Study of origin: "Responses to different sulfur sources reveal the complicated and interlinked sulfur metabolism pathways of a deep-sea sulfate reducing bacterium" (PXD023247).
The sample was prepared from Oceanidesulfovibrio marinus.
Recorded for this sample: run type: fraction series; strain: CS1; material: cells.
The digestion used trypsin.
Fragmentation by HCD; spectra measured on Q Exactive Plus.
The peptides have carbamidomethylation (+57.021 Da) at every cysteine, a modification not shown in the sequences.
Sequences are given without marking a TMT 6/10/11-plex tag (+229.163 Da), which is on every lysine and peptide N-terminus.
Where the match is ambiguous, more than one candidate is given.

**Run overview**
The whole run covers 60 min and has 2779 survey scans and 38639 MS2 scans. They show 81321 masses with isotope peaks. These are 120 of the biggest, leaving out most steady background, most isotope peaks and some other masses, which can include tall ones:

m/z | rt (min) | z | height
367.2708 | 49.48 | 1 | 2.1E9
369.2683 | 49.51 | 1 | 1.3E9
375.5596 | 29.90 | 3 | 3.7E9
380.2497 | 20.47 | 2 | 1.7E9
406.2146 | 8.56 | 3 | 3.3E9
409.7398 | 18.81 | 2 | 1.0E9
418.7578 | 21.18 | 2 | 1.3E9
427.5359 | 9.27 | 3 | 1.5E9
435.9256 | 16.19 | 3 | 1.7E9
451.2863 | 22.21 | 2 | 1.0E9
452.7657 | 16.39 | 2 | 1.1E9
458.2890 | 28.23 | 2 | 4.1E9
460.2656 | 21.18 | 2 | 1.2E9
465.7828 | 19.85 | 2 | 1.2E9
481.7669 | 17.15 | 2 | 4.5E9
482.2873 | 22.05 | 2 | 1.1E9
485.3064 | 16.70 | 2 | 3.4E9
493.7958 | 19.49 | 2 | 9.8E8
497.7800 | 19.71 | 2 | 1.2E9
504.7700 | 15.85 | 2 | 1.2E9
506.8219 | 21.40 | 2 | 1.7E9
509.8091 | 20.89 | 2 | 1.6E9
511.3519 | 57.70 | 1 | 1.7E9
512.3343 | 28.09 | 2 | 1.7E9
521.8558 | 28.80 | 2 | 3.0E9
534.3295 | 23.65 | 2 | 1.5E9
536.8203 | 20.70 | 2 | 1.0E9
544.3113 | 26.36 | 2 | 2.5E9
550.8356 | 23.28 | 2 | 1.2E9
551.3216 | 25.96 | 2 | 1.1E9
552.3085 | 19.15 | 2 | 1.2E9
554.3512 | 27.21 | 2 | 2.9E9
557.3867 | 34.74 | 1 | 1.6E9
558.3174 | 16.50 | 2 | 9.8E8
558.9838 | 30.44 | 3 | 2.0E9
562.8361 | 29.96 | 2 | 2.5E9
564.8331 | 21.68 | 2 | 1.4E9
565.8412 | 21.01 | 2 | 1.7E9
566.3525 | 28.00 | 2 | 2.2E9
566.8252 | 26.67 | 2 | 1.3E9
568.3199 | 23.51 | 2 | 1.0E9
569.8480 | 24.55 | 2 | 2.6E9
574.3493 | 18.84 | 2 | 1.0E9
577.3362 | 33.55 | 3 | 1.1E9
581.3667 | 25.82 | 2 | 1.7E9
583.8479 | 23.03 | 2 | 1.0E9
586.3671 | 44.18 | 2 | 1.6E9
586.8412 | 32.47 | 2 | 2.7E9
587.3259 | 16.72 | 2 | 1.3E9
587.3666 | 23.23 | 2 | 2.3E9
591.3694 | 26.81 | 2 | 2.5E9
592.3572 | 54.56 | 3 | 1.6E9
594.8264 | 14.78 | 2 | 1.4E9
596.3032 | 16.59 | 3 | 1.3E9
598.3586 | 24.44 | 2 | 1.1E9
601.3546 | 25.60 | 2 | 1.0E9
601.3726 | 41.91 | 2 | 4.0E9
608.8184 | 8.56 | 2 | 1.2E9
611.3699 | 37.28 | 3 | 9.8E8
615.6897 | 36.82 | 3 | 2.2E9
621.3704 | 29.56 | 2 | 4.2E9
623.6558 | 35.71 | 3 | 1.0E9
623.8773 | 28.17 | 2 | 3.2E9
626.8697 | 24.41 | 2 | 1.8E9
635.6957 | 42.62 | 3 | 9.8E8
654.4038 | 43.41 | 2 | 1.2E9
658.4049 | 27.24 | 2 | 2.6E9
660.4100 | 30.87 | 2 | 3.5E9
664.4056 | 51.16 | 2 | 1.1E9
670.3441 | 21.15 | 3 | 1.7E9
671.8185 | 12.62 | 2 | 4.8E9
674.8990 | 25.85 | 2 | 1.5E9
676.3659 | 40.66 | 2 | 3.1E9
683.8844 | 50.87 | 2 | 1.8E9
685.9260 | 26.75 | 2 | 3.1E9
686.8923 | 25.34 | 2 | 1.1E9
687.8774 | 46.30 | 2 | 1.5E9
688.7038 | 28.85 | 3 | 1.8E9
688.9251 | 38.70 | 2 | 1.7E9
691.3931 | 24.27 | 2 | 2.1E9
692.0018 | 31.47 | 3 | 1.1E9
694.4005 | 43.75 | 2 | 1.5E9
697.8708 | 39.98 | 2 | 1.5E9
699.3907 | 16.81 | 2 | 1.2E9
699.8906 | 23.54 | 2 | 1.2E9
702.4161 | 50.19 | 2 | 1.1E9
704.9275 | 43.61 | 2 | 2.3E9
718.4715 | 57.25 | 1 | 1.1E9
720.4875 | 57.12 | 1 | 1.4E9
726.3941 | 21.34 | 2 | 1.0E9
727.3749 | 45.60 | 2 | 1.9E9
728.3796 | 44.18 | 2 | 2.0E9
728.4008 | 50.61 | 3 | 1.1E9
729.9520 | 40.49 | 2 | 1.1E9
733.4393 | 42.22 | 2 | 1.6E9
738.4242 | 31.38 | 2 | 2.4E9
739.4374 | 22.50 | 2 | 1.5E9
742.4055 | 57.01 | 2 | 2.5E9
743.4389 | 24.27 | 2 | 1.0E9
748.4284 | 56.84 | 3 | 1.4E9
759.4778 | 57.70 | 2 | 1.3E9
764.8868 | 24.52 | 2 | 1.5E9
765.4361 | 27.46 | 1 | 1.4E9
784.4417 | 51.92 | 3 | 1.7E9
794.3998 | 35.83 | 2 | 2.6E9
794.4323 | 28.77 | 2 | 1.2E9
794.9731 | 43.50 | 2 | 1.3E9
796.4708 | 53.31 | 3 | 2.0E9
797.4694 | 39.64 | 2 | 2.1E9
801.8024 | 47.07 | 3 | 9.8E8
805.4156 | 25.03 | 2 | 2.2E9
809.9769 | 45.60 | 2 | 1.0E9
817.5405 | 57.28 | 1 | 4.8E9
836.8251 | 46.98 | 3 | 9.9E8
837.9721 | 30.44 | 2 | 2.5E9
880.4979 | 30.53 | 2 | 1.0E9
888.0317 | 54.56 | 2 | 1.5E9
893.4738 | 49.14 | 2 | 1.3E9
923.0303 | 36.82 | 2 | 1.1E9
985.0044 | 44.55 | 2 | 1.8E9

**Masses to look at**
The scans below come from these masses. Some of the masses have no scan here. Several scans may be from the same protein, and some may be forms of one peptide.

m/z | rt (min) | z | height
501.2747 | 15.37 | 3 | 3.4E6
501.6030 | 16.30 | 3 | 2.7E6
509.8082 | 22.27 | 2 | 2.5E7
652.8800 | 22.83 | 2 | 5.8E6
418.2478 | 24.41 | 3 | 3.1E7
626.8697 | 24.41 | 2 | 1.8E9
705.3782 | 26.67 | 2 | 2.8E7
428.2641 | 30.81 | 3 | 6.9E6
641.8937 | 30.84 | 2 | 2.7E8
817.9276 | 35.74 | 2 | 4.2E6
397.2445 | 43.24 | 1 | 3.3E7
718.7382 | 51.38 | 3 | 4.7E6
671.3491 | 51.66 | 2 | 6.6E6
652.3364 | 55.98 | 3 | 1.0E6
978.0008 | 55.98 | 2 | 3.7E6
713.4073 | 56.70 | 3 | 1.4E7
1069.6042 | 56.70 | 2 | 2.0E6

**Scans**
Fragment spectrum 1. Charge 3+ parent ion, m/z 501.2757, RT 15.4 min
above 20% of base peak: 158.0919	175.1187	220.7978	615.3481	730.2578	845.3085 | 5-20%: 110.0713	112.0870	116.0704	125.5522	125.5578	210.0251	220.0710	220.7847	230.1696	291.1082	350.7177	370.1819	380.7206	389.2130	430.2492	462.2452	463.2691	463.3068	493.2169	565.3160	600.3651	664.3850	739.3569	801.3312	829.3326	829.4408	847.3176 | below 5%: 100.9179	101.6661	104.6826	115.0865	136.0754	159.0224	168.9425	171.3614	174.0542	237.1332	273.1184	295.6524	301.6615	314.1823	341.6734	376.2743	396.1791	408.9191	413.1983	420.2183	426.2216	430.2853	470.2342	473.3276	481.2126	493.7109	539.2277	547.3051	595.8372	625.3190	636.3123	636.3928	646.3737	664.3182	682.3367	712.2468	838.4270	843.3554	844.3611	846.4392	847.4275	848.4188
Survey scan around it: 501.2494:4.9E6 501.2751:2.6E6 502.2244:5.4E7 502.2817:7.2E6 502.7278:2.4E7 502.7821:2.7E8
Marked peaks: 175.1187 = y1 | 426.2216 = y3 | 625.3190 = y5 | 682.3367 = y6 | 341.6734 = y6++ | 739.3569 = y7 | 370.1819 = y7++ | 838.4270 = y8 | 565.3160 = b3 | 664.3850 = b4 | 158.0919 = y1-NH3 | 547.3051 = b3-H2O | 646.3737 = b4-H2O | 636.3928 = a4 | 110.0713 = imm. H | 112.0870 = imm. R-NH3 | 136.0754 = imm. Y | 230.1696 = cleaved tag
Putative IDs: {"YATVVGGAQNHR": "almost certain, 99%"}
Protein: nicotinate-nucleotide diphosphorylase (carboxylating) (nadC, A0ABX6ND01)

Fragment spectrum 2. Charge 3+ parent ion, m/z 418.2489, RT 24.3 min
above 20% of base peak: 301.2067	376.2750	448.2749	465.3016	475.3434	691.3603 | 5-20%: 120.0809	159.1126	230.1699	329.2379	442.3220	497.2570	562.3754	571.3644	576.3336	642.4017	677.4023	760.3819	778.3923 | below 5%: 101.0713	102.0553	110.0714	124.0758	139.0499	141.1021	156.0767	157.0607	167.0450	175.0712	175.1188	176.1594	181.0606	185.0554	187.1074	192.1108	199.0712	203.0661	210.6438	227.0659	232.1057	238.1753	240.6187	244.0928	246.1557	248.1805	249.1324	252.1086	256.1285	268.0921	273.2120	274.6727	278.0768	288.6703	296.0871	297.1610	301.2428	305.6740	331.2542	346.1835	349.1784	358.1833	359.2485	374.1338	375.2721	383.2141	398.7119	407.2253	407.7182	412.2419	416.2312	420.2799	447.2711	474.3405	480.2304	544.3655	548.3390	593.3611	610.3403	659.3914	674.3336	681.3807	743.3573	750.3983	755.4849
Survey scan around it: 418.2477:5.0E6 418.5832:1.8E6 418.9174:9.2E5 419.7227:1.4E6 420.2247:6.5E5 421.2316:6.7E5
Marked peaks: 376.2750 = y1 | 475.3434 = y2 | 238.1753 = y2++ | 562.3754 = y3 | 677.4023 = y4 | 301.2067 = b1 | 448.2749 = b2 | 576.3336 = b3 | 691.3603 = b4 | 778.3923 = b5 | 359.2485 = y1-NH3 | 544.3655 = y3-H2O | 659.3914 = y4-H2O | 674.3336 = b4-NH3 | 760.3819 = b5-H2O | 273.2120 = a1 | 420.2799 = a2 | 548.3390 = a3 | 750.3983 = a5 | 412.2419 = prec-H2O+++ | 159.1126 = int. SV-CO | 175.0712 = int. DS-CO | 185.0554 = int. DS-H2O | 187.1074 = int. SV | 203.0661 = int. DS | 244.0928 = int. QD | 101.0713 = imm. Q | 120.0809 = imm. F | 230.1699 = cleaved tag
Putative IDs: {"AFQDSVK": "almost certain, 99%"}
Protein: Probable membrane transporter protein (DQK91_21235, A0A6P1ZBU5)
Likely co-fragmented peptide: VIEALNHAR/3 at m/z 417.92, with 175.1188 = y1 | 246.1557 = y2 | 383.2141 = y3 | 442.3220 = b2 | 497.2570 = y4 | 571.3644 = b3 | 610.3403 = y5 | 642.4017 = b4 | 681.3807 = y6 | 755.4849 = b5

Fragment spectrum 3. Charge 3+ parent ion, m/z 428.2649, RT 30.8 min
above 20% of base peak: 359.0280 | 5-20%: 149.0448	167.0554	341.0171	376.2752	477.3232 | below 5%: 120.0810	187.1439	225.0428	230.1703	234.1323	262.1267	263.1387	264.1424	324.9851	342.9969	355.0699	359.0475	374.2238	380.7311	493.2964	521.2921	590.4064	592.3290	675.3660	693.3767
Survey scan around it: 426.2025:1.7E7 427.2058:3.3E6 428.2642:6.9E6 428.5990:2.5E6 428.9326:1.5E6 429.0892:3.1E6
Marked peaks: 376.2752 = y1 | 477.3232 = y2 | 590.4064 = y3 | 592.3290 = b3 | 693.3767 = b4 | 675.3660 = b4-H2O | 120.0810 = imm. F | 230.1703 = cleaved tag
Putative IDs: {"QSFTLTK": "almost certain, 98%"}
Protein: Probable membrane transporter protein (DQK91_21235, A0A6P1ZBU5)

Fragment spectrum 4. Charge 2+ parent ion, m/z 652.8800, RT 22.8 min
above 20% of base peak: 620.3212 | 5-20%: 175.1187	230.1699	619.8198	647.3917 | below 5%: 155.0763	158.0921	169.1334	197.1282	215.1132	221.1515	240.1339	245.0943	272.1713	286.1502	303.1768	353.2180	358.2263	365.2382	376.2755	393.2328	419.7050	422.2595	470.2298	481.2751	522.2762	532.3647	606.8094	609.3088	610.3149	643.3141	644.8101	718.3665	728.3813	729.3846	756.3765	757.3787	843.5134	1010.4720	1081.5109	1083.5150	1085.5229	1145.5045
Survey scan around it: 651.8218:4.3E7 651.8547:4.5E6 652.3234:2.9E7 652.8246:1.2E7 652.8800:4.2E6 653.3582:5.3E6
Marked peaks: 175.1187 = y1 | 303.1768 = y2 | 358.2263 = b1 | 158.0921 = y1-NH3 | 286.1502 = y2-NH3 | 230.1699 = cleaved tag
Putative IDs: {"QVAPTIYQR": "highly likely, 90%"}
Protein: protein-glutamate O-methyltransferase (DQK91_07220, A0A6P1ZMJ7)

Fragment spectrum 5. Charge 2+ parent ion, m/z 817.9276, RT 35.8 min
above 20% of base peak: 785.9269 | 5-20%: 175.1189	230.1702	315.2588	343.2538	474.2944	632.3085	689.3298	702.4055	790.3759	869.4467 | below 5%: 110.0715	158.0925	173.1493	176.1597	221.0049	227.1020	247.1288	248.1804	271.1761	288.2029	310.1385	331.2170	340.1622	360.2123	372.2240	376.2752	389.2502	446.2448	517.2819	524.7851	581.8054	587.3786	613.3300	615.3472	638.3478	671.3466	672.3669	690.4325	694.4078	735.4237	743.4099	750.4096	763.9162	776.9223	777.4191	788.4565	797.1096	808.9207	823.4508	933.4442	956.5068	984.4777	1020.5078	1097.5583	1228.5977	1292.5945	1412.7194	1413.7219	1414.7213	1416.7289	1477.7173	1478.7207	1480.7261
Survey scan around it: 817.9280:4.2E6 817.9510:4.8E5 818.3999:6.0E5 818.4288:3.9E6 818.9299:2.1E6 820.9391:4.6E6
Marked peaks: 175.1189 = y1 | 288.2029 = y2 | 389.2502 = y3 | 615.3472 = y5 | 672.3669 = y6 | 933.4442 = y8 | 1292.5945 = y11 | 343.2538 = b1 | 474.2944 = b2 | 587.3786 = b3 | 702.4055 = b4 | 1020.5078 = b7 | 158.0925 = y1-NH3 | 271.1761 = y2-NH3 | 372.2240 = y3-NH3 | 869.4467 = y8-CH4SO | 984.4777 = y9-CH4SO | 1097.5583 = y10-CH4SO | 956.5068 = b7-CH4SO | 1228.5977 = b9-H2O | 315.2588 = a1 | 785.9269 = prec-CH4SO++ | 808.9207 = prec-H2O++ | 230.1702 = cleaved tag
Putative IDs: {"IMLDNM(ox)GPETIR": "almost certain, 99%"}
Protein: nicotinate-nucleotide diphosphorylase (carboxylating) (nadC, A0ABX6ND01)

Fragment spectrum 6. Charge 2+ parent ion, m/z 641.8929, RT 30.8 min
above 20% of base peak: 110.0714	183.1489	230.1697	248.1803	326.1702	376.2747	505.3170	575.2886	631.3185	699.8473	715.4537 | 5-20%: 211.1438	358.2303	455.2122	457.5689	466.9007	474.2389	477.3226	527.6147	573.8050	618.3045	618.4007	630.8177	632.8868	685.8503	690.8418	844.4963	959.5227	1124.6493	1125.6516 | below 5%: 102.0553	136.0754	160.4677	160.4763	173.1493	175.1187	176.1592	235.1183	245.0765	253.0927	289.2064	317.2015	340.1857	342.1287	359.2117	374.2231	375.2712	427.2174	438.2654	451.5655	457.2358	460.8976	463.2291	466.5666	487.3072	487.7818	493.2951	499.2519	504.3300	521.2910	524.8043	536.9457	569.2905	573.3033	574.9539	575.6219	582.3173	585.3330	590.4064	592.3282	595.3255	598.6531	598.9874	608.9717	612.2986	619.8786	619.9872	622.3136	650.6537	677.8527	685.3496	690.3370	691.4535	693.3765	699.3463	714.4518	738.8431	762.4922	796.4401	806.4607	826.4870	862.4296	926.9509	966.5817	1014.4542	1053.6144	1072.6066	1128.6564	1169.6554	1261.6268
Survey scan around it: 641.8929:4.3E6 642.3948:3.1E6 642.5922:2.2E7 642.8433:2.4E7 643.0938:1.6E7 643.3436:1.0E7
Marked peaks: 376.2747 = y1 | 477.3226 = y2 | 590.4064 = y3 | 691.4535 = y4 | 358.2303 = b1 | 592.3282 = b3 | 693.3765 = b4 | 806.4607 = b5 | 632.8868 = prec-H2O++ | 230.1697 = cleaved tag
Putative IDs: {"QSFTLTK": "about even, 45%"}
Protein: Probable membrane transporter protein (DQK91_21235, A0A6P1ZBU5), if the peptide is right

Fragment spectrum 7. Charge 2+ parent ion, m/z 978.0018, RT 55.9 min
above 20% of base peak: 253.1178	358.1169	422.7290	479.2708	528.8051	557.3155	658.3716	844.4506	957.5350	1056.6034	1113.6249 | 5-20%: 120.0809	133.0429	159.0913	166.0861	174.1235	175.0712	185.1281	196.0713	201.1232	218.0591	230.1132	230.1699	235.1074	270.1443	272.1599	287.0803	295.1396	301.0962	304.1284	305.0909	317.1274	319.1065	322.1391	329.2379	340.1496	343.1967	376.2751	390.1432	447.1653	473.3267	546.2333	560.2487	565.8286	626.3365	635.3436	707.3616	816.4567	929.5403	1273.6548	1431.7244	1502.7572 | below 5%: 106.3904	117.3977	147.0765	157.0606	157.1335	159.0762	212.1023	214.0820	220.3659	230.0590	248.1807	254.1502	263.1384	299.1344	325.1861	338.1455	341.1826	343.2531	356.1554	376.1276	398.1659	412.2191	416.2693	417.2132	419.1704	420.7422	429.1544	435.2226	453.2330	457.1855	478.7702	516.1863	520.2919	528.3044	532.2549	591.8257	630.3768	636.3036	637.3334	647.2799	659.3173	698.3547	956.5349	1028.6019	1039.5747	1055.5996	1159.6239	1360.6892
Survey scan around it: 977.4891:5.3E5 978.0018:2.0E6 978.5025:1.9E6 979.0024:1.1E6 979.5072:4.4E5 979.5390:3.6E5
Marked peaks: 166.0861 = y1 | 253.1178 = y2 | 340.1496 = y3 | 453.2330 = y4 | 329.2379 = b1 | 416.2693 = b2 | 658.3716 = b4 | 844.4506 = b5 | 957.5350 = b6 | 1056.6034 = b7 | 1113.6249 = b8 | 1273.6548 = b9 | 1360.6892 = b10 | 1431.7244 = b11 | 1502.7572 = b12 | 235.1074 = y2-H2O | 322.1391 = y3-H2O | 435.2226 = y4-H2O | 1039.5747 = b7-NH3 | 630.3768 = a4 | 816.4567 = a5 | 929.5403 = a6 | 1028.6019 = a7 | 212.1023 = int. SAA-H2O | 230.1132 = int. SAA | 254.1502 = int. ALS-H2O | 272.1599 = int. ALS | 287.0803 = int. GCS-H2O | 301.0962 = int. CSA-H2O | 305.0909 = int. GCS | 317.1274 = int. VGC | 319.1065 = int. CSA | 343.1967 = int. SAAL | 376.1276 = int. GCSA | 390.1432 = int. CSAA | 120.0809 = imm. F | 133.0429 = imm. C(cam) | 159.0913 = imm. W | 230.1699 = cleaved tag
Putative IDs: {"VSNQWLVGCSAALSSF": "almost certain, 99%"}
Protein: Probable membrane transporter protein (DQK91_21235, A0A6P1ZBU5)

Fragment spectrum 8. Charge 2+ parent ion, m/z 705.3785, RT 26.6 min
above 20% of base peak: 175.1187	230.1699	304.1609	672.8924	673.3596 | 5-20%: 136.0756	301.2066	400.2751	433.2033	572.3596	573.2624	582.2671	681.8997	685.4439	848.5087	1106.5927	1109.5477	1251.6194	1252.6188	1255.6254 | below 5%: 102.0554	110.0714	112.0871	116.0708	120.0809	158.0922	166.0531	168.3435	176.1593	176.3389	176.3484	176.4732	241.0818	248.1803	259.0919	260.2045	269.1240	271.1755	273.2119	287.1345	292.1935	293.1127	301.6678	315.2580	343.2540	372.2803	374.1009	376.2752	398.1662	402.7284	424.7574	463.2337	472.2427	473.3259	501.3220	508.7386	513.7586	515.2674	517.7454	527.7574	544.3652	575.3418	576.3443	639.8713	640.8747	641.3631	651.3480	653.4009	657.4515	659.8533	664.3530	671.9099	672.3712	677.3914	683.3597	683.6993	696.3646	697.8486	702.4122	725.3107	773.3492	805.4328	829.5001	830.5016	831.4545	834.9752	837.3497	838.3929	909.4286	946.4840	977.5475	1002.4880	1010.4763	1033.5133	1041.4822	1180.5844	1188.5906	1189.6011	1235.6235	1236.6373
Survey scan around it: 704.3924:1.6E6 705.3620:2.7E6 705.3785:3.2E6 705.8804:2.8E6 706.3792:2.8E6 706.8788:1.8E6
Marked peaks: 175.1187 = y1 | 304.1609 = y2 | 433.2033 = y3 | 725.3107 = y5 | 838.3929 = y6 | 909.4286 = y7 | 1010.4763 = y8 | 1109.5477 = y9 | 301.2066 = b1 | 400.2751 = b2 | 501.3220 = b3 | 572.3596 = b4 | 685.4439 = b5 | 848.5087 = b6 | 977.5475 = b7 | 1106.5927 = b8 | 1235.6235 = b9 | 158.0922 = y1-NH3 | 287.1345 = y2-NH3 | 830.5016 = b6-H2O | 273.2119 = a1 | 372.2803 = a2 | 473.3259 = a3 | 544.3652 = a4 | 657.4515 = a5 | 696.3646 = prec-H2O++ | 102.0554 = imm. E | 112.0871 = imm. R-NH3 | 136.0756 = imm. Y | 230.1699 = cleaved tag | 1236.6373 = b9 iso1
Putative IDs: {"AVTAIYEEER": "almost certain, 99%"}
Protein: protein-glutamate O-methyltransferase (DQK91_07220, A0A6P1ZMJ7)

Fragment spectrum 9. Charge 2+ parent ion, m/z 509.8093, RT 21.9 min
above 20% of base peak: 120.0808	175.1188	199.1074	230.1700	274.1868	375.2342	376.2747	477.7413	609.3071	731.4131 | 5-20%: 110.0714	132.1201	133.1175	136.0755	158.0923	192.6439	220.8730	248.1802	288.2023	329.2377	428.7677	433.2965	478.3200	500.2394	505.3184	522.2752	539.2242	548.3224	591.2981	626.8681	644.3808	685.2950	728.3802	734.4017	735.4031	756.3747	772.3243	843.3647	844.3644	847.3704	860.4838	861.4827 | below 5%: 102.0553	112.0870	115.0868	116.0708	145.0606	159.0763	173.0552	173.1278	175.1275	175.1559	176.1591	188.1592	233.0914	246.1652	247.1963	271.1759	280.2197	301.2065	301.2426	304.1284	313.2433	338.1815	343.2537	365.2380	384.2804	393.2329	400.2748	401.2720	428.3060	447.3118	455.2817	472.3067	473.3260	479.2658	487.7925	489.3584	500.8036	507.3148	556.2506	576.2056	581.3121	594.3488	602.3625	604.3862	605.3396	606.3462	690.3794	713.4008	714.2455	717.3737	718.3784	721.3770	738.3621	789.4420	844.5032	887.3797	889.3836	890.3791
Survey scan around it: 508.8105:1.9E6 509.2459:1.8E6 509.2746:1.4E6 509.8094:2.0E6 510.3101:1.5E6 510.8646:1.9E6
Marked peaks: 175.1188 = y1 | 288.2023 = y2 | 375.2342 = y3 | 690.3794 = y6 | 329.2377 = b1 | 428.3060 = b2 | 644.3808 = b4 | 731.4131 = b5 | 844.5032 = b6 | 158.0923 = y1-NH3 | 271.1759 = y2-NH3 | 713.4008 = b5-H2O | 301.2426 = a1 | 500.8036 = prec-H2O++ | 112.0870 = imm. R-NH3 | 230.1700 = cleaved tag
Putative IDs: {"VVTDSIR": "highly likely, 95%"}
Protein: Probable membrane transporter protein (DQK91_21235, A0A6P1ZBU5)

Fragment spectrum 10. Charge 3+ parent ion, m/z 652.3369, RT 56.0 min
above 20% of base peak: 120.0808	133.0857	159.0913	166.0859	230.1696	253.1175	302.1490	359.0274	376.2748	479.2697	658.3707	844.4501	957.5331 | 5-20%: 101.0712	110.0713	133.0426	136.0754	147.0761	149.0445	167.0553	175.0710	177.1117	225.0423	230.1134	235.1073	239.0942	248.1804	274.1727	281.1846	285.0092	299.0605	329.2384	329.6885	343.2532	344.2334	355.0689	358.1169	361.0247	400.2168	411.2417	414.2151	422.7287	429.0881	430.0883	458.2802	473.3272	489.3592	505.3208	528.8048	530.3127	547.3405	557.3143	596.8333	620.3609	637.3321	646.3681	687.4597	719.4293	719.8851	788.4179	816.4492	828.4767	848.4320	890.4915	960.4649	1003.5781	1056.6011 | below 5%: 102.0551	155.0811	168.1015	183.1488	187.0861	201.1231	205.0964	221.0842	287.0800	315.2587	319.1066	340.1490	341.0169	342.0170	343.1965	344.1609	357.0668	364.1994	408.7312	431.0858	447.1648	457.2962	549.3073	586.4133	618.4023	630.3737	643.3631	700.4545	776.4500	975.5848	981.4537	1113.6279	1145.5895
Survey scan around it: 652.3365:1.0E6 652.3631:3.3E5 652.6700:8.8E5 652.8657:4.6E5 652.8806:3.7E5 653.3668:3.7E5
The same neutral mass as scan 7, in a different charge state and at about the same time. Shared peaks include scan 7's b4, b5, b6, b7, b8, y1, y2 and y3.
Marked peaks: 166.0859 = y1 | 253.1175 = y2 | 340.1490 = y3 | 329.2384 = b1 | 530.3127 = b3 | 658.3707 = b4 | 844.4501 = b5 | 957.5331 = b6 | 1056.6011 = b7 | 1113.6279 = b8 | 235.1073 = y2-H2O | 630.3737 = a4 | 816.4492 = a5 | 230.1134 = int. SAA | 319.1066 = int. CSA | 343.1965 = int. SAAL | 101.0712 = imm. Q | 120.0808 = imm. F | 133.0426 = imm. C(cam) | 159.0913 = imm. W | 230.1696 = cleaved tag
Putative IDs: {"VSNQWLVGCSAALSSF": "almost certain, 99%"}
Protein: Probable membrane transporter protein (DQK91_21235, A0A6P1ZBU5)

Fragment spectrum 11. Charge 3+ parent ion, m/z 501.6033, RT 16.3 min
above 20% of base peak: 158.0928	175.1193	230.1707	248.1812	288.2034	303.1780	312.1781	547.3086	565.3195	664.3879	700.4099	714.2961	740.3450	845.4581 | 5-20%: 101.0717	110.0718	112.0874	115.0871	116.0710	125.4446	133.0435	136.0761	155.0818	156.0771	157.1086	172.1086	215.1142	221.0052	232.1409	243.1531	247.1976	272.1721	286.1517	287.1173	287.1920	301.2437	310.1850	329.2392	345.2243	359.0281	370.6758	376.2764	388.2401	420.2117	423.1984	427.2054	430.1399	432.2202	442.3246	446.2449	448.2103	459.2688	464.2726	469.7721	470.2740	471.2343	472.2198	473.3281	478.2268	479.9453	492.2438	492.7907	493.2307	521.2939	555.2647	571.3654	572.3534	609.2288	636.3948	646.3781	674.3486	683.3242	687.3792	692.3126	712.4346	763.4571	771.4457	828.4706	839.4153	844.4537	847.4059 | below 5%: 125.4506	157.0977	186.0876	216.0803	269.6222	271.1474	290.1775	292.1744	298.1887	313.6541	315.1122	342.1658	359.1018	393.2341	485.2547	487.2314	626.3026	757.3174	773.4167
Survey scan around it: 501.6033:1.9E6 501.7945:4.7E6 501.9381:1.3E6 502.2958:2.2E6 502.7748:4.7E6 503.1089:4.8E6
Compared with scan 1, this peptide measures about 0.98 Da heavier. The peaks in common include scan 1's b3, b4 and y1. Moved by the same mass, divided by the ion's charge: that scan's y3 to 427.2054, y5 to 626.3026, y6 to 683.3242, y6++ to 342.1658, y7 to 740.3450.
Marked peaks: 175.1193 = y1 | 312.1781 = y2 | 427.2054 = y3 | 555.2647 = y4 | 626.3026 = y5 | 313.6541 = y5++ | 683.3242 = y6 | 342.1658 = y6++ | 740.3450 = y7 | 370.6758 = y7++ | 839.4153 = y8 | 420.2117 = y8++ | 393.2341 = b1 | 464.2726 = b2 | 565.3195 = b3 | 664.3879 = b4 | 763.4571 = b5 | 157.1086 = y1-H2O | 158.0928 = y1-NH3 | 269.6222 = y4-NH3++ | 547.3086 = b3-H2O | 646.3781 = b4-H2O | 636.3948 = a4 | 157.0977 = int. VG | 186.0876 = int. GGA | 101.0717 = imm. Q | 110.0718 = imm. H | 112.0874 = imm. R-NH3 | 136.0761 = imm. Y | 230.1707 = cleaved tag
Putative IDs: {"YATVVGGAQN(deam)HR": "almost certain, 98%"}
Protein: nicotinate-nucleotide diphosphorylase (carboxylating) (nadC, A0ABX6ND01)

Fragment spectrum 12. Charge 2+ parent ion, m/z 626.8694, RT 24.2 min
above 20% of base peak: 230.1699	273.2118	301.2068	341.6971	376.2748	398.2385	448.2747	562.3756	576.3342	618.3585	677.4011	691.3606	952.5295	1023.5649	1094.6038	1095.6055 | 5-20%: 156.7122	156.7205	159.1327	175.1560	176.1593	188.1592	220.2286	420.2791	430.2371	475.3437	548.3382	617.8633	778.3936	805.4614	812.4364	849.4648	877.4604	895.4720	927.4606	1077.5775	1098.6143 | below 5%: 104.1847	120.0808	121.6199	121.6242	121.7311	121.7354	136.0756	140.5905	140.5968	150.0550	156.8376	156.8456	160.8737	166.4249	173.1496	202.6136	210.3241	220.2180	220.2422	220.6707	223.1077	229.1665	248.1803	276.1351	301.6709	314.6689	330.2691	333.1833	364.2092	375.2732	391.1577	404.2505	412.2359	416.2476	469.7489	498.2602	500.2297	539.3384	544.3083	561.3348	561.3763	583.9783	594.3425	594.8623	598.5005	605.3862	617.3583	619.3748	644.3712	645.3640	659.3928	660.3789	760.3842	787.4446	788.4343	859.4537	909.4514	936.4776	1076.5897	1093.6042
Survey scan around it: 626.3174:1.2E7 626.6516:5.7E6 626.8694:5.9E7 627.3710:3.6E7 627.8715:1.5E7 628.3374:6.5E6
Same neutral mass as scan 2, in a different charge state and at about the same time. Shared peaks include scan 2's b2, b3, b4, b5, y1, y2, y3 and y4.
Marked peaks: 376.2748 = y1 | 475.3437 = y2 | 562.3756 = y3 | 677.4011 = y4 | 805.4614 = y5 | 952.5295 = y6 | 301.2068 = b1 | 448.2747 = b2 | 576.3342 = b3 | 691.3606 = b4 | 778.3936 = b5 | 877.4604 = b6 | 659.3928 = y4-H2O | 660.3789 = y4-NH3 | 787.4446 = y5-H2O | 788.4343 = y5-NH3 | 760.3842 = b5-H2O | 859.4537 = b6-H2O | 273.2118 = a1 | 420.2791 = a2 | 548.3382 = a3 | 849.4648 = a6 | 617.8633 = prec-H2O++ | 618.3585 = prec-NH3++ | 276.1351 = int. FQ | 391.1577 = int. FQD | 120.0808 = imm. F | 230.1699 = cleaved tag
Putative IDs: {"AFQDSVK": "almost certain, 99%"}
Protein: Probable membrane transporter protein (DQK91_21235, A0A6P1ZBU5)

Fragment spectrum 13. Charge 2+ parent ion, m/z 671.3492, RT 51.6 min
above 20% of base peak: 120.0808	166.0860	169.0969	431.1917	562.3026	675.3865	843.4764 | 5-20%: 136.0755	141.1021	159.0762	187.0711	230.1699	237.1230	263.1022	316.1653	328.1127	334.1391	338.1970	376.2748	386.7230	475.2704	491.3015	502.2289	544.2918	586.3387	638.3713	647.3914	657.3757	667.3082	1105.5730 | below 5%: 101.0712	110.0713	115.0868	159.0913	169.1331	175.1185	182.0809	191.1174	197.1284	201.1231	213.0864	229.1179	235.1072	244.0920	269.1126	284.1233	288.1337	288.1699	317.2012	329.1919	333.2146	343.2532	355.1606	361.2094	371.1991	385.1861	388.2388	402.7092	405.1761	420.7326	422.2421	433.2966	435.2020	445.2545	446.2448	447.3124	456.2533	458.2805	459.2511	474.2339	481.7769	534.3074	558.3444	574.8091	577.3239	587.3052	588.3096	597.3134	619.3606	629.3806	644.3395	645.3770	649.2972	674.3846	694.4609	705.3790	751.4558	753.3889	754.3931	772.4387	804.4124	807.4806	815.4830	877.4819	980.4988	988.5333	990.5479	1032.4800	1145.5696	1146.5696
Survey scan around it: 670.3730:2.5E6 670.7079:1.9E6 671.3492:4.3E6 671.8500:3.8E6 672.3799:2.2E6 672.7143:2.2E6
Marked peaks: 166.0860 = y1 | 237.1230 = y2 | 667.3082 = y6 | 317.2012 = b1 | 388.2388 = b2 | 475.2704 = b3 | 562.3026 = b4 | 675.3865 = b5 | 772.4387 = b6 | 843.4764 = b7 | 990.5479 = b8 | 1105.5730 = b9 | 334.1391 = y3-H2O | 649.2972 = y6-H2O | 544.2918 = b4-H2O | 657.3757 = b5-H2O | 534.3074 = a4 | 647.3914 = a5 | 815.4830 = a7 | 141.1021 = int. PA-CO | 159.0762 = int. AS | 169.0969 = int. PA | 187.0711 = int. DA | 201.1231 = int. SL | 235.1072 = int. FD-CO | 263.1022 = int. FD | 316.1653 = int. PAF | 405.1761 = int. AFDA | 431.1917 = int. PAFD | 502.2289 = int. PAFDA | 120.0808 = imm. F | 230.1699 = cleaved tag
Putative IDs: {"SASSLPAFDAF": "almost certain, 99%"}
Protein: nicotinate-nucleotide diphosphorylase (carboxylating) (nadC, A0ABX6ND01)

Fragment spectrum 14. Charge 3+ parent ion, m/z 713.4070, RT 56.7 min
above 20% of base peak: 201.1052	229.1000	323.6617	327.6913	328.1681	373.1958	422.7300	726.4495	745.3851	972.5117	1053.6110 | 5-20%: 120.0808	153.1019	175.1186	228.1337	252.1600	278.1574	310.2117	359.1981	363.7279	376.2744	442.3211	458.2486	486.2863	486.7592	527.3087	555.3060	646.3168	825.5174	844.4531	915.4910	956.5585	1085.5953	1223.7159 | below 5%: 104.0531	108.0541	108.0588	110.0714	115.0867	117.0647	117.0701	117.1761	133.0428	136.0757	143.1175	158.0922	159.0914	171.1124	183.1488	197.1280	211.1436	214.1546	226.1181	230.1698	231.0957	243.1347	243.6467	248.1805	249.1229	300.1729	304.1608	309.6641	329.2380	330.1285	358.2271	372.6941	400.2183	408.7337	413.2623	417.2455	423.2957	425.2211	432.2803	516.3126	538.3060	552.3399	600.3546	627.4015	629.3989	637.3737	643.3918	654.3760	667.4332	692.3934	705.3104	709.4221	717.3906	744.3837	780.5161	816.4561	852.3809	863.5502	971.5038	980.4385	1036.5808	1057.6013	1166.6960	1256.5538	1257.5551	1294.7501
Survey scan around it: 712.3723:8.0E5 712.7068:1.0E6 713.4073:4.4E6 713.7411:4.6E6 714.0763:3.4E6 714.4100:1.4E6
Marked peaks: 175.1186 = y1 | 304.1608 = y2 | 417.2455 = y3 | 516.3126 = y4 | 629.3989 = y5 | 726.4495 = y6 | 363.7279 = y6++ | 825.5174 = y7 | 413.2623 = y7++ | 956.5585 = y8 | 1053.6110 = y9 | 527.3087 = y9++ | 1166.6960 = y10 | 1223.7159 = y11 | 1294.7501 = y12 | 358.2271 = b1 | 486.2863 = b2 | 646.3168 = b3 | 745.3851 = b4 | 844.4531 = b5 | 915.4910 = b6 | 972.5117 = b7 | 1085.5953 = b8 | 158.0922 = y1-NH3 | 400.2183 = y3-NH3 | 709.4221 = y6-NH3 | 1036.5808 = y9-NH3 | 717.3906 = a4 | 816.4561 = a5 | 1057.6013 = a8 | 143.1175 = int. VA-CO | 171.1124 = int. VA | 183.1488 = int. LP-CO | 197.1280 = int. VP | 201.1052 = int. PM-CO | 211.1436 = int. LP | 228.1337 = int. VAG | 229.1000 = int. PM | 243.1347 = int. LE | 310.2117 = int. VPI | 328.1681 = int. PMV | 423.2957 = int. PIVL | 425.2211 = int. PMVP | 538.3060 = int. PMVPI | 552.3399 = int. PIVLE | 637.3737 = int. PMVPIV | 104.0531 = imm. M | 133.0428 = imm. C(cam) | 230.1698 = cleaved tag
Putative IDs: {"QQCVVAGLPMVPIVLER": "almost certain, 99%"}
Protein: nicotinate-nucleotide diphosphorylase (carboxylating) (nadC, A0ABX6ND01)

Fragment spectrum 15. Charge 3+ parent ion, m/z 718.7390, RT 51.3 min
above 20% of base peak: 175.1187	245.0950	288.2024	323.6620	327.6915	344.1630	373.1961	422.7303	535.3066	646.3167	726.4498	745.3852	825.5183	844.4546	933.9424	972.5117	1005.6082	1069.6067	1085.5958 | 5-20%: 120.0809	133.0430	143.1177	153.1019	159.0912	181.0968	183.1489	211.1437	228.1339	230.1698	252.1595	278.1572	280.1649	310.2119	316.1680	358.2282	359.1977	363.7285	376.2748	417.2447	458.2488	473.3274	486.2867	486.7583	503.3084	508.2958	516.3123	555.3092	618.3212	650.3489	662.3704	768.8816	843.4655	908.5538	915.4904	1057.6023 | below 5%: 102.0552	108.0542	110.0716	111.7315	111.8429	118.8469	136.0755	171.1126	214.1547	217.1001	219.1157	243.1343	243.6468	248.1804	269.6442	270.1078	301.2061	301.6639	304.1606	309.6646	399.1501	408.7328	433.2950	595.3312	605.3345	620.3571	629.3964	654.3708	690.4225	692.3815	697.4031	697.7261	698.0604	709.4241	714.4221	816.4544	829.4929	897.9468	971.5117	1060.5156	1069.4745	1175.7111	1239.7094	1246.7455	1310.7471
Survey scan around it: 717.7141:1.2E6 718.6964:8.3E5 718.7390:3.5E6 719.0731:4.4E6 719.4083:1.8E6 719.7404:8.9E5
Compared with scan 14, this peptide measures about 16.00 Da heavier. Shared peaks include scan 14's y1, y2, y3, y4, y5, y6, y6++ and y7. Shifted by that mass, divided by the ion's charge: scan 14's y9 to 1069.6067, y9++ to 535.3066, y11 to 1239.7094, y12 to 1310.7471.
Marked peaks: 175.1187 = y1 | 304.1606 = y2 | 417.2447 = y3 | 516.3123 = y4 | 629.3964 = y5 | 726.4498 = y6 | 363.7285 = y6++ | 825.5183 = y7 | 1069.6067 = y9 | 535.3066 = y9++ | 1239.7094 = y11 | 620.3571 = y11++ | 1310.7471 = y12 | 358.2282 = b1 | 486.2867 = b2 | 646.3167 = b3 | 745.3852 = b4 | 844.4546 = b5 | 915.4904 = b6 | 972.5117 = b7 | 1085.5958 = b8 | 709.4241 = y6-NH3 | 908.5538 = y8-CH4SO | 1005.6082 = y9-CH4SO | 503.3084 = y9-CH4SO++ | 1175.7111 = y11-CH4SO | 1246.7455 = y12-CH4SO | 618.3212 = a3 | 816.4544 = a5 | 1057.6023 = a8 | 697.4031 = prec-CH4SO+++ | 143.1177 = int. VA-CO | 171.1126 = int. VA | 183.1489 = int. LP-CO | 211.1437 = int. LP | 217.1001 = int. PM(ox)-CO | 228.1339 = int. VAG | 243.1343 = int. LE | 245.0950 = int. PM(ox) | 310.2119 = int. VPI | 344.1630 = int. PM(ox)V | 102.0552 = imm. E | 133.0430 = imm. C(cam) | 230.1698 = cleaved tag
Putative IDs: {"QQCVVAGLPM(ox)VPIVLER": "almost certain, 99%"}
Protein: nicotinate-nucleotide diphosphorylase (carboxylating) (nadC, A0ABX6ND01)

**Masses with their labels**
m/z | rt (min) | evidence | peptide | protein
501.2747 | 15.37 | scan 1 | YATVVGGAQNHR | nadC
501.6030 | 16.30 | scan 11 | YATVVGGAQN(deam)HR | nadC
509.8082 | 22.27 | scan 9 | VVTDSIR | Probable membrane transporter protein (A0A6P1ZBU5)
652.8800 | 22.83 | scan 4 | QVAPTIYQR | protein-glutamate O-methyltransferase (A0A6P1ZMJ7)
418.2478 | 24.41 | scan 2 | AFQDSVK | Probable membrane transporter protein (A0A6P1ZBU5)
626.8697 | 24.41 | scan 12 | AFQDSVK | Probable membrane transporter protein (A0A6P1ZBU5)
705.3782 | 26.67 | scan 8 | AVTAIYEEER | protein-glutamate O-methyltransferase (A0A6P1ZMJ7)
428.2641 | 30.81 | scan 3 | QSFTLTK | Probable membrane transporter protein (A0A6P1ZBU5)
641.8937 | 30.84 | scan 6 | QSFTLTK (only a guess) | Probable membrane transporter protein (A0A6P1ZBU5), if the peptide is right
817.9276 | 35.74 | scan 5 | IMLDNM(ox)GPETIR | nadC
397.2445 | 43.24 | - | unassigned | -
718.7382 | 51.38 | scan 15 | QQCVVAGLPM(ox)VPIVLER | nadC
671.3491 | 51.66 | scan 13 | SASSLPAFDAF | nadC
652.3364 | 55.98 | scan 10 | VSNQWLVGCSAALSSF | Probable membrane transporter protein (A0A6P1ZBU5)
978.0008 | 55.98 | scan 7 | VSNQWLVGCSAALSSF | Probable membrane transporter protein (A0A6P1ZBU5)
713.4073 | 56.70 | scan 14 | QQCVVAGLPMVPIVLER | nadC
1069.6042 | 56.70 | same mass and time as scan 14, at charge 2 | QQCVVAGLPMVPIVLER | nadC

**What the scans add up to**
- Scans 1, 5, 11, 13, 14 and 15: 4 peptides of nicotinate-nucleotide diphosphorylase (carboxylating) (nadC, A0ABX6ND01). These scans cover residues 2-12, 55-71, 161-172 and 230-241 of its 297 residues.
- Scans 2, 3, 7, 9, 10 and 12: 4 peptides of Probable membrane transporter protein (DQK91_21235, A0A6P1ZBU5). These scans cover residues 137-159, 235-241 and 254-260 of its 401 residues. Scan 6 may belong here too.
- Scans 4 and 8: 2 peptides of protein-glutamate O-methyltransferase (DQK91_07220, A0A6P1ZMJ7). These scans cover residues 150-159 and 261-269 of its 270 residues.